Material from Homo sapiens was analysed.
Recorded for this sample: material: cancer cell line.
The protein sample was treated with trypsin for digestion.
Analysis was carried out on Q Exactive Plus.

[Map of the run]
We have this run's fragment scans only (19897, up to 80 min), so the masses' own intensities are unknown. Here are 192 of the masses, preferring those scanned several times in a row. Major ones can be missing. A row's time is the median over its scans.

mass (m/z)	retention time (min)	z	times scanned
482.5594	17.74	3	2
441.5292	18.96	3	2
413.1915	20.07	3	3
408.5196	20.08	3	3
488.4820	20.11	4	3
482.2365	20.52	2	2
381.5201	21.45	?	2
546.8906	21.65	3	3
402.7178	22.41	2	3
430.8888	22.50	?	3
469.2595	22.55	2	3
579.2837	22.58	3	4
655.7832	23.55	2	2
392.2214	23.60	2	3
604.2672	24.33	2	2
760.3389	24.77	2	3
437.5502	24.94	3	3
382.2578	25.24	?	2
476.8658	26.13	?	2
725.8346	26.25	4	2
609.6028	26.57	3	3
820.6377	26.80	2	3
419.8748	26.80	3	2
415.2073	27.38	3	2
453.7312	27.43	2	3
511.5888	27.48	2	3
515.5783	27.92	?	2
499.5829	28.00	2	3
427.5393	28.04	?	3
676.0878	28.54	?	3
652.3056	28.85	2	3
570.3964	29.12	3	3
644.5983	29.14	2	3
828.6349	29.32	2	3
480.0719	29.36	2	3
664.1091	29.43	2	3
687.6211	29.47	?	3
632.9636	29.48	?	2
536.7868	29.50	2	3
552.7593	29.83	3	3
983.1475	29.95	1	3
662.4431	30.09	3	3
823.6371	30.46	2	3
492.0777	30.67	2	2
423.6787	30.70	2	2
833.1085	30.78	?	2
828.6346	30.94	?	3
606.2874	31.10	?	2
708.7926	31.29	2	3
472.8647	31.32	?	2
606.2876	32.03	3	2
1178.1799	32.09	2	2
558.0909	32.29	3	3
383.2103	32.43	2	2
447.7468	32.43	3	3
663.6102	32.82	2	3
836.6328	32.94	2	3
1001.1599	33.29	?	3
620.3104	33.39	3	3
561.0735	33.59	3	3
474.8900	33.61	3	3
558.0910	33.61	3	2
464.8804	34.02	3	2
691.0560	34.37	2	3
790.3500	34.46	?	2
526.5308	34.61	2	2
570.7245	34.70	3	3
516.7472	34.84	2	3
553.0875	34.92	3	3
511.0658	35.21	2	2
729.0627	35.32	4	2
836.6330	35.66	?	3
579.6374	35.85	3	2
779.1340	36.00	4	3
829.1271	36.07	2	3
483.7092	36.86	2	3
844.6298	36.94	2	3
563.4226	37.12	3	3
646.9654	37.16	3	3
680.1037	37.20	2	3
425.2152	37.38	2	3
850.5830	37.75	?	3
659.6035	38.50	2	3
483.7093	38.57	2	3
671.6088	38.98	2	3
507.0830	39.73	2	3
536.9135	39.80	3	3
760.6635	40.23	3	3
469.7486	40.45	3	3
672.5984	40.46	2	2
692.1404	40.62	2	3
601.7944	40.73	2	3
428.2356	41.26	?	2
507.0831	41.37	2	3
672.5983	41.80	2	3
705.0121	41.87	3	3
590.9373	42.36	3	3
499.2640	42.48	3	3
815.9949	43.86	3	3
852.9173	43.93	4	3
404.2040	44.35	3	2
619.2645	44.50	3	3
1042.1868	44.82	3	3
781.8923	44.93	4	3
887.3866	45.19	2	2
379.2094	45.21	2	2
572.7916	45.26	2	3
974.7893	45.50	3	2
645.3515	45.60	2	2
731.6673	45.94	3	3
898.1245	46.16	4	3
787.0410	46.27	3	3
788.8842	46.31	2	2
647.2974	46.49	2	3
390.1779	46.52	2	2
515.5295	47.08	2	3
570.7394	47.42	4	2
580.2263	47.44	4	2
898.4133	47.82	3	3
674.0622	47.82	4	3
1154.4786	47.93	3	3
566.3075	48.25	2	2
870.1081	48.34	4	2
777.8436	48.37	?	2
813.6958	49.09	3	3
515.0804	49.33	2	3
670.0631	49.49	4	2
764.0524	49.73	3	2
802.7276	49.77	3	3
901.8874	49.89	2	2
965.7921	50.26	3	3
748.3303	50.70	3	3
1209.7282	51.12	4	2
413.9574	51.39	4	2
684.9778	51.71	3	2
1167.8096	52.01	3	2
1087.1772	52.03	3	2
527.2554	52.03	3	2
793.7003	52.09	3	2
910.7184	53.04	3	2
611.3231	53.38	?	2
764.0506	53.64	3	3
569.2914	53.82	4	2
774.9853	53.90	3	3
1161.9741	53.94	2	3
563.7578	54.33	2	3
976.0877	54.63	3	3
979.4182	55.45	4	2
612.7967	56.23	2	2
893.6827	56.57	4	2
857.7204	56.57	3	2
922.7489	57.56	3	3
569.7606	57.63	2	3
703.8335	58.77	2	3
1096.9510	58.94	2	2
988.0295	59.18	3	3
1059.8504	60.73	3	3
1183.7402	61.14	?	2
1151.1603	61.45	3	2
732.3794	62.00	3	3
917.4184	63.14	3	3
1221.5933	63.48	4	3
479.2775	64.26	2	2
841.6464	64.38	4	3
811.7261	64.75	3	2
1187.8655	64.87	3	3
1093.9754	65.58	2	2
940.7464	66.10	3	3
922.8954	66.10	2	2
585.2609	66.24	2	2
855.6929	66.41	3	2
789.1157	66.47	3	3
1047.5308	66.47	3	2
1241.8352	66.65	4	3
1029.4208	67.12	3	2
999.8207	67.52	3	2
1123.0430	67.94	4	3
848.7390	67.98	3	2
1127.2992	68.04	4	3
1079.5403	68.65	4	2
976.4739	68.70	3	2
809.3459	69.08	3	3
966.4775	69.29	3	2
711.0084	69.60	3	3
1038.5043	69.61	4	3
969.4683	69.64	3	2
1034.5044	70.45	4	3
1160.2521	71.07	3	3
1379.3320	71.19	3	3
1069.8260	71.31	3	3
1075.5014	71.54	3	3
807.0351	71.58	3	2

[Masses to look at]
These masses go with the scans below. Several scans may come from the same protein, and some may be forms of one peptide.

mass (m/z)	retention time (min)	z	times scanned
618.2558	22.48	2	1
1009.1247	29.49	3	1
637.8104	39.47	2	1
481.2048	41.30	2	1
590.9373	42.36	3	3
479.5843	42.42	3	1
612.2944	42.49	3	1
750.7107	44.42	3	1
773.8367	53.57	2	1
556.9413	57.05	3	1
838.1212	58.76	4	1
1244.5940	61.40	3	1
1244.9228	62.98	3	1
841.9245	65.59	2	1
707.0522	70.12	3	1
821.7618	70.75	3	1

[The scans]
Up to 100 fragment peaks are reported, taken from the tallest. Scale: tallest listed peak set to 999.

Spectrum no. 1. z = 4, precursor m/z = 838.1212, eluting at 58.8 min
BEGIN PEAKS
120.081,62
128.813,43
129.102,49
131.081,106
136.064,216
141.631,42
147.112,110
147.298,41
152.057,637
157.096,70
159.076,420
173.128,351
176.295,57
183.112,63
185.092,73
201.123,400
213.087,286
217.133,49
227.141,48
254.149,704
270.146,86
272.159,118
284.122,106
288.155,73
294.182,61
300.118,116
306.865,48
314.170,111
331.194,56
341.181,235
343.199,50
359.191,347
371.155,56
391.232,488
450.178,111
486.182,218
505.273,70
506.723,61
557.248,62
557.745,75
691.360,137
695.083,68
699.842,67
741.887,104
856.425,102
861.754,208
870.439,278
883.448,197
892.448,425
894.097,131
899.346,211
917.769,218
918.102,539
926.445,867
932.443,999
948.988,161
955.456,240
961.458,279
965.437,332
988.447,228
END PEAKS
Best candidate: unassigned

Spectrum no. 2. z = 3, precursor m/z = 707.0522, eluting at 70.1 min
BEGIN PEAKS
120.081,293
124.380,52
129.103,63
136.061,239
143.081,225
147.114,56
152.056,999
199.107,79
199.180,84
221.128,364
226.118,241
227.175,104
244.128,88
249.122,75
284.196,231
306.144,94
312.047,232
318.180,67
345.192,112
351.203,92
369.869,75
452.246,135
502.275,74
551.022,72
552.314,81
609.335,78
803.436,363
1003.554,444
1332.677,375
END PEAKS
Best candidate: AATFGLILDDVSLTHLTFGK
P(correct): 90%
Other candidates: none found
Source protein: Prohibitin 1 (PHB1, P35232)
Fragment matches: 147.114 y1, 351.203 y3, 452.246 y4, 803.436 y7, 1003.554 y9, 502.275 y9++, 609.335 y11++, 1332.677 y12, 143.081 b2, 244.128 b3, 129.103 y1-H2O, 226.118 b3-H2O, 199.180 int. LI-CO, 221.128 int. TF-CO, 227.175 int. LI, 249.122 int. TF, 284.196 int. GLI, 306.144 int. TFG, 318.180 int. FGL, 120.081 immonium F

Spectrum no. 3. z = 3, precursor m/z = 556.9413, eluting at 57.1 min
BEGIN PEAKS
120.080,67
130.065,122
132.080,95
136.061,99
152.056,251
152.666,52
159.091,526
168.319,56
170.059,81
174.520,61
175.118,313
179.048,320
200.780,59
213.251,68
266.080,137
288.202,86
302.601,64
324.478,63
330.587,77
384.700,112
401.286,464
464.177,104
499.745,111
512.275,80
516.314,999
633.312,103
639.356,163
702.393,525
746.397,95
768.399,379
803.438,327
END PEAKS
Best candidate: TQRLS(ph)AETWDLLR
P(correct): 50%
Other candidates: T(ph)QRLSAETWDLLR (45%)
Source protein: G-protein-signaling modulator 1 (GPSM1, Q86YR5)
Fragment matches (first sequence): 175.118 y1, 288.202 y2, 401.286 y3, 516.314 y4, 702.393 y5, 803.438 y6, 639.356 b6-H3PO4, 768.399 b7-H3PO4, 384.700 b7-H3PO4++, 159.091 immonium W

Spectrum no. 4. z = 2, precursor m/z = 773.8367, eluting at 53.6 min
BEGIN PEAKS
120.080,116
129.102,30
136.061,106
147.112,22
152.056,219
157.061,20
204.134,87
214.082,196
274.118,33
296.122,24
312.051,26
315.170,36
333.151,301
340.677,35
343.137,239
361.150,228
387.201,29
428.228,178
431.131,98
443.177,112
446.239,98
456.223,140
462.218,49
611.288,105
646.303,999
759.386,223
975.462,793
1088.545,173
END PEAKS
Best candidate: SS(ph)GFISELPSEEGK
P(correct): 70%
Other candidates: S(ph)SGFISELPSEEGK (30%)
Source protein: F-actin-uncapping protein LRRC16A (CARMIL1, Q5VZK9)
Fragment matches (first sequence): 147.112 y1, 204.134 y2, 462.218 y4, 646.303 y6, 759.386 y7, 975.462 y9, 1088.545 y10, 129.102 y1-H2O, 157.061 b2-H3PO4, 214.082 b3-H3PO4, 361.150 b4-H3PO4, 443.177 int. PSEE, 120.080 immonium F

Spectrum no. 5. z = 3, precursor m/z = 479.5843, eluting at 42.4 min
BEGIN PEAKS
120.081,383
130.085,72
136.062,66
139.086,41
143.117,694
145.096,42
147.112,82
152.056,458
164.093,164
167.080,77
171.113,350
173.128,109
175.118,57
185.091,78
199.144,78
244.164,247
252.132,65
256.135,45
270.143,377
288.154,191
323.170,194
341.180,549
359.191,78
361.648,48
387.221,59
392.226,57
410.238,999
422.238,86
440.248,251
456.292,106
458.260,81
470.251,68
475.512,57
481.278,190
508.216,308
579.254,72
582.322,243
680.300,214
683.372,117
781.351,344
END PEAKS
Best candidate: AVSTVVVTTAPS(ph)PK
P(correct): 99%
Other candidates: none found
Source protein: Nuclear factor related to kappa-B-binding protein (NFRKB, Q6P4R8)
Fragment matches: 147.112 y1, 244.164 y2, 508.216 y4, 579.254 y5, 680.300 y6, 781.351 y7, 171.113 b2, 359.191 b4, 458.260 b5, 130.085 y1-NH3, 410.238 y4-H3PO4, 481.278 y5-H3PO4, 582.322 y6-H3PO4, 683.372 y7-H3PO4, 341.180 b4-H2O, 440.248 b5-H2O, 143.117 a2, 199.144 int. VV, 252.132 int. TAP-H2O, 270.143 int. TAP, 288.154 int. VST, 387.221 int. VSTV

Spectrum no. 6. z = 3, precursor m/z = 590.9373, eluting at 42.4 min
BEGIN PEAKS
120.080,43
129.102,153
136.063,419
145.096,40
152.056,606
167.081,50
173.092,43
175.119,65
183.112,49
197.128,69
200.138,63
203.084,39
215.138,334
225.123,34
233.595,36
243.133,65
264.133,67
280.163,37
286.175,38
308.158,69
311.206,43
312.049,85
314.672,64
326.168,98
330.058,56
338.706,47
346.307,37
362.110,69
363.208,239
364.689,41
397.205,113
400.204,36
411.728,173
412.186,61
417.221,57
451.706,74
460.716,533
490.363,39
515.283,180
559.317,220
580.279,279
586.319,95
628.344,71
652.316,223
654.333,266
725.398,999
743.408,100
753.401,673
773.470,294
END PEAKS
Best candidate: YPRPAS(ph)VPPS(ph)PSLSR
P(correct): 99%
Other candidates: none found
Source protein: Glycogen [starch] synthase, muscle (GYS1, P13807)
Fragment matches: 175.119 y1, 559.317 y5, 280.163 y5++, 412.186 y7++, 460.716 y8++, 417.221 b3, 628.344 y6-H3PO4, 314.672 y6-H3PO4++, 725.398 y7-H3PO4, 411.728 y8-H3PO4++, 451.706 y8-H2O++, 580.279 y11-H3PO4++, 400.204 b3-NH3, 654.333 b6-H3PO4, 753.401 b7-H3PO4, 197.128 int. VP, 362.110 int. PPS(ph)

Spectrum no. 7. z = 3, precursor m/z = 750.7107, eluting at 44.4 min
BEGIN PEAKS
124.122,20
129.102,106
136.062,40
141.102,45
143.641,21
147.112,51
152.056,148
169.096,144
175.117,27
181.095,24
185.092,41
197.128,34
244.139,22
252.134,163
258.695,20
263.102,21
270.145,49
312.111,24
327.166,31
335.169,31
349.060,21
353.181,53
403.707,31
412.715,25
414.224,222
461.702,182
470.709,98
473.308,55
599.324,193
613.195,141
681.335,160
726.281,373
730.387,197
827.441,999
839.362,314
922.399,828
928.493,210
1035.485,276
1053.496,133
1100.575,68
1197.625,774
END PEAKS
Best candidate: RSS(ph)SDLITLPATTPPC(cam)PTKK
P(correct): 50%
Other candidates: RSSS(ph)DLITLPATTPPC(cam)PTKK (40%); RS(ph)SSDLITLPATTPPC(cam)PTKK (5%)
Source protein: SH3 and PX domain-containing protein 2A (SH3PXD2A, Q5TCZ1)
Fragment matches (first sequence): 147.112 y1, 473.308 y4, 730.387 y6, 827.441 y7, 414.224 y7++, 928.493 y8, 1100.575 y10, 1197.625 y11, 599.324 y11++, 244.139 b2, 613.195 b5, 726.281 b6, 839.362 b7, 470.709 b8++, 1053.496 b9, 129.102 y1-H2O, 922.399 b8-H2O, 461.702 b8-H2O++, 1035.485 b9-H2O, 141.102 int. PA-CO, 169.096 int. PA, 252.134 int. PAT-H2O, 270.145 int. PAT, 681.335 int. PPC(cam)PTK

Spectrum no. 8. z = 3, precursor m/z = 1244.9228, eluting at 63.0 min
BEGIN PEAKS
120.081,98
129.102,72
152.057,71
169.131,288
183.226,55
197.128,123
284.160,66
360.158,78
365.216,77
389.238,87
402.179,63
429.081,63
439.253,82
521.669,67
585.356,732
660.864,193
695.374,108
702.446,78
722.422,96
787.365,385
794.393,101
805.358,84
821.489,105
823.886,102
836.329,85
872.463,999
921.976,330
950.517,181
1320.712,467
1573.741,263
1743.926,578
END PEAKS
Best candidate: GAGFNQNNGAGSENFGLGVVPVSAS(ph)PSSVEVHPVLEK as its M+1 isotope
P(correct): 70%
Other candidates: GAGFNQNNGAGSENFGLGVVPVS(ph)ASPSSVEVHPVLEK as its M+1 isotope (15%)
Source protein: YTH domain-containing family protein 3 (YTHDF3, Q7Z739)
Fragment matches (first sequence): 389.238 y3, 585.356 y5, 722.422 y6, 821.489 y7, 950.517 y8, 1320.712 y12, 660.864 y12++, 129.102 y1-H2O, 695.374 y13-H3PO4++, 1743.926 y17-H3PO4, 872.463 y17-H3PO4++, 1573.741 b33-H3PO4++, 169.131 int. VP-CO, 197.128 int. VP, 284.160 int. PVS, 439.253 int. PVLE, 120.081 immonium F

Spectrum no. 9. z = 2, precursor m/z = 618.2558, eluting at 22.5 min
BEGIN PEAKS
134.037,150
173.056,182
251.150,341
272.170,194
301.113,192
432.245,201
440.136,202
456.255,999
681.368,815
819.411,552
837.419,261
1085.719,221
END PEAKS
Best candidate: DGQSS(ph)PQPSPR
P(correct): 80%
Other candidates: DGQS(ph)SPQPSPR (20%)
Source protein: F-actin-uncapping protein LRRC16A (CARMIL1, Q5VZK9)
Fragment matches (first sequence): 272.170 y2, 456.255 y4, 681.368 y6, 173.056 b2, 301.113 b3, 837.419 y8-H3PO4

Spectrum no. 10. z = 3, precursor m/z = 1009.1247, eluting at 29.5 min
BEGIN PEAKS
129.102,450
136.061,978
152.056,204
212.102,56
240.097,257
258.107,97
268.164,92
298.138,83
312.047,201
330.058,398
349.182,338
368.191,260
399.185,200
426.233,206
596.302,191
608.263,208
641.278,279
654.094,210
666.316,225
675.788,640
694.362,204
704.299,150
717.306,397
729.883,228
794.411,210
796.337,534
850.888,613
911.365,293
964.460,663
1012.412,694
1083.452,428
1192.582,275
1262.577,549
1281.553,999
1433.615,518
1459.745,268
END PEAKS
Best candidate: QEKPAEKPAET(ph)PVATSPTATDSTSGDSSR
P(correct): 85%
Other candidates: QEKPAEKPAETPVATS(ph)PTATDSTSGDSSR (5%)
Source protein: UV excision repair protein RAD23 homolog B (RAD23B, P54727)
Fragment matches (first sequence): 349.182 y3, 608.263 y6, 796.337 y8, 911.365 y9, 1012.412 y10, 1083.452 y11, 1281.553 y13, 641.278 y13++, 258.107 b2, 675.788 y14-H2O++, 240.097 b2-H2O, 368.191 b3-H2O, 596.302 b11-H3PO4++, 694.362 b13-H3PO4++, 729.883 b14-H3PO4++, 268.164 int. PVA, 298.138 int. PAE, 426.233 int. EKPA

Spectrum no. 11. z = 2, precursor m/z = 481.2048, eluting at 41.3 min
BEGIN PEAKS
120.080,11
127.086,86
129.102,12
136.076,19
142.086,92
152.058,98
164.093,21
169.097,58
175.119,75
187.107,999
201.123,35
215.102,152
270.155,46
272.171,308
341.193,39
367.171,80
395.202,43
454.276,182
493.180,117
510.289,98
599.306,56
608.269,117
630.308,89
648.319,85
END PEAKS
Best candidate: unassigned

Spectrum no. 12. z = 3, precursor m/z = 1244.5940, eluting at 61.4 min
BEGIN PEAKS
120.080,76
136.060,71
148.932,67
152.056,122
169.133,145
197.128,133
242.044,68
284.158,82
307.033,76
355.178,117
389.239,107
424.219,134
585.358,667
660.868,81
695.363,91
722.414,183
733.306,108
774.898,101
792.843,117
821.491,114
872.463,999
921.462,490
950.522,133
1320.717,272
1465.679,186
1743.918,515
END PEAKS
Best candidate: GAGFNQNNGAGSENFGLGVVPVSAS(ph)PSSVEVHPVLEK
P(correct): 50%
Other candidates: GAGFNQNNGAGSENFGLGVVPVS(ph)ASPSSVEVHPVLEK (10%)
Source protein: YTH domain-containing family protein 3 (YTHDF3, Q7Z739), if the peptide is right
Fragment matches (first sequence): 389.239 y3, 585.358 y5, 722.414 y6, 821.491 y7, 950.522 y8, 1320.717 y12, 660.868 y12++, 921.462 y17++, 695.363 y13-H3PO4++, 1743.918 y17-H3PO4, 872.463 y17-H3PO4++, 169.133 int. VP-CO, 197.128 int. VP, 284.158 int. PVS, 120.080 immonium F

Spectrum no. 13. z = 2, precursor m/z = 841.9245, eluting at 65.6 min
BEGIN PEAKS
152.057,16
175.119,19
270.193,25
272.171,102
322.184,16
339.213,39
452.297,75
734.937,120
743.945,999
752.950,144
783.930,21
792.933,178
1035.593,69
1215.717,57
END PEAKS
Best candidate: RLS(ph)LPGLLSQVS(ph)PR
P(correct): 75%
Other candidates: RLS(ph)LPGLLS(ph)QVSPR (15%)
Source protein: Alsin (ALS2, Q96Q42)
Fragment matches (first sequence): 175.119 y1, 272.171 y2, 270.193 b2, 1035.593 y10-H3PO4, 339.213 b3-H3PO4, 452.297 b4-H3PO4, 792.933 precursor-H3PO4++

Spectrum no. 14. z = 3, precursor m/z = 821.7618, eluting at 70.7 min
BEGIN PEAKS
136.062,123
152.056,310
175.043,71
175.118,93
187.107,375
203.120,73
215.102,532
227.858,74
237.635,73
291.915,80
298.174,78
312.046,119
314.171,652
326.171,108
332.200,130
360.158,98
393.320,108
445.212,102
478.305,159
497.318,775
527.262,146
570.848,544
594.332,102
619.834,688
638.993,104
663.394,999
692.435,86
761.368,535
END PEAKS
Best candidate: DVVMLDNLPDLPPALVPS(ph)PPKR
P(correct): 90%
Other candidates: none found
Source protein: RNA polymerase II-associated protein 1 (RPAP1, Q9BWH6)
Fragment matches: 175.118 y1, 497.318 y4, 761.368 y6, 619.834 y11++, 215.102 b2, 314.171 b3, 445.212 b4, 663.394 y6-H3PO4, 332.200 y6-H3PO4++, 570.848 y11-H3PO4++, 187.107 a2, 326.171 int. LPD, 360.158 int. MLD

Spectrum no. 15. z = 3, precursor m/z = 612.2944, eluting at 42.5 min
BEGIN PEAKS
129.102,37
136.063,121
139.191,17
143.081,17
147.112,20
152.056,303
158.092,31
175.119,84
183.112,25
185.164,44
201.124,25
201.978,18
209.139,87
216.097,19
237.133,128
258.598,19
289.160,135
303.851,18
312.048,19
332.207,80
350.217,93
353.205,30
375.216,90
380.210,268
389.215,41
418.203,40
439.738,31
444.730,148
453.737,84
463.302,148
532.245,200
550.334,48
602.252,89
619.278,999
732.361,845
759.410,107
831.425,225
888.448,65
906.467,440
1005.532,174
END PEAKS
Best candidate: HVILSGS(ph)TEVISNEGGR
P(correct): 75%
Other candidates: HVILSGST(ph)EVISNEGGR (20%)
Source protein: Inactive tyrosine-protein kinase PEAK1 (PEAK1, Q9H792)
Fragment matches (first sequence): 175.119 y1, 289.160 y3, 418.203 y4, 532.245 y5, 619.278 y6, 732.361 y7, 831.425 y8, 237.133 b2, 350.217 b3, 463.302 b4, 550.334 b5, 158.092 y1-NH3, 602.252 y6-NH3, 332.207 b3-H2O, 389.215 b8-H3PO4++, 906.467 b9-H3PO4, 453.737 b9-H3PO4++, 1005.532 b10-H3PO4, 209.139 a2, 183.112 int. LS-H2O, 201.124 int. LS

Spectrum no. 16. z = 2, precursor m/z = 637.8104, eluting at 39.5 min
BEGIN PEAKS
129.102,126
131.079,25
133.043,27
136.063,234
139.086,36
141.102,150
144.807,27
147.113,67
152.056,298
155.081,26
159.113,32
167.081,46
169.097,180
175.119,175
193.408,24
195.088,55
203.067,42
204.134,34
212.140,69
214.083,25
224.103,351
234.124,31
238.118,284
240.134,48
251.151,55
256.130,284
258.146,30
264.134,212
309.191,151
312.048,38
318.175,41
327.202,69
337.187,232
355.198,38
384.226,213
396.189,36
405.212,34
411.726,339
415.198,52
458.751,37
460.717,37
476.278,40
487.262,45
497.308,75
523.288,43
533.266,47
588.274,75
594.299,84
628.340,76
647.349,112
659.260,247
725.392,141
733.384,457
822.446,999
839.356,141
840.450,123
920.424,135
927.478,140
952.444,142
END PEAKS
Best candidate: PASVPPS(ph)PSLSR
P(correct): 60%
Other candidates: PASVPPSPS(ph)LSR (20%); PASVPPSPSLS(ph)R (20%)
Source protein: Glycogen [starch] synthase, muscle (GYS1, P13807)
Fragment matches (first sequence): 175.119 y1, 920.424 y8, 460.717 y8++, 169.097 b2, 256.130 b3, 355.198 b4, 628.340 y6-H3PO4, 725.392 y7-H3PO4, 822.446 y8-H3PO4, 411.726 y8-H3PO4++, 238.118 b3-H2O, 337.187 b4-H2O, 141.102 a2, 327.202 a4, 240.134 int. ASV-H2O, 258.146 int. ASV

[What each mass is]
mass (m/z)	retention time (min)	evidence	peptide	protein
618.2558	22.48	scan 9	DGQSS(ph)PQPSPR (site uncertain)	CARMIL1
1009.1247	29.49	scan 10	QEKPAEKPAET(ph)PVATSPTATDSTSGDSSR (site uncertain)	RAD23B
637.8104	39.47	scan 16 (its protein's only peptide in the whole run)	PASVPPS(ph)PSLSR (site uncertain)	GYS1 (rests on one peptide)
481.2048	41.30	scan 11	unknown	-
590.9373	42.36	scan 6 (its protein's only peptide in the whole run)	YPRPAS(ph)VPPS(ph)PSLSR	GYS1 (rests on one peptide)
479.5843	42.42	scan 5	AVSTVVVTTAPS(ph)PK	NFRKB
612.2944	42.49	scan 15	HVILSGS(ph)TEVISNEGGR (site uncertain)	PEAK1
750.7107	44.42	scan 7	RSS(ph)SDLITLPATTPPC(cam)PTKK (site uncertain)	SH3PXD2A
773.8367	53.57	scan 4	SS(ph)GFISELPSEEGK (site uncertain)	CARMIL1
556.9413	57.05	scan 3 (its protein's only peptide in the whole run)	TQRLS(ph)AETWDLLR (site uncertain)	GPSM1 (rests on one peptide)
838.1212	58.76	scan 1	unknown	-
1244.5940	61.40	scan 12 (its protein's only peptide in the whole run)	GAGFNQNNGAGSENFGLGVVPVSAS(ph)PSSVEVHPVLEK (uncertain)	YTHDF3, if the peptide is right (rests on one peptide)
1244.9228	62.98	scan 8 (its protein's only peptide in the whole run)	GAGFNQNNGAGSENFGLGVVPVSAS(ph)PSSVEVHPVLEK as its M+1 isotope (site uncertain)	YTHDF3 (rests on one peptide)
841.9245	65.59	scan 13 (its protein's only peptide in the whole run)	RLS(ph)LPGLLSQVS(ph)PR (site uncertain)	ALS2 (rests on one peptide)
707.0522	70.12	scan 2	AATFGLILDDVSLTHLTFGK	PHB1
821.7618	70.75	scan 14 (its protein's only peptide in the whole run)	DVVMLDNLPDLPPALVPS(ph)PPKR	RPAP1 (rests on one peptide)

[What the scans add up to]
- Scans 4 and 9: 2 peptides of F-actin-uncapping protein LRRC16A (CARMIL1, Q5VZK9). These scans cover residues 967-980 and 1311-1321 of its 1371 residues.
- Scans 6 and 16: 2 peptides of Glycogen [starch] synthase, muscle (GYS1, P13807). These scans cover residues 636-650 of its 737 residues.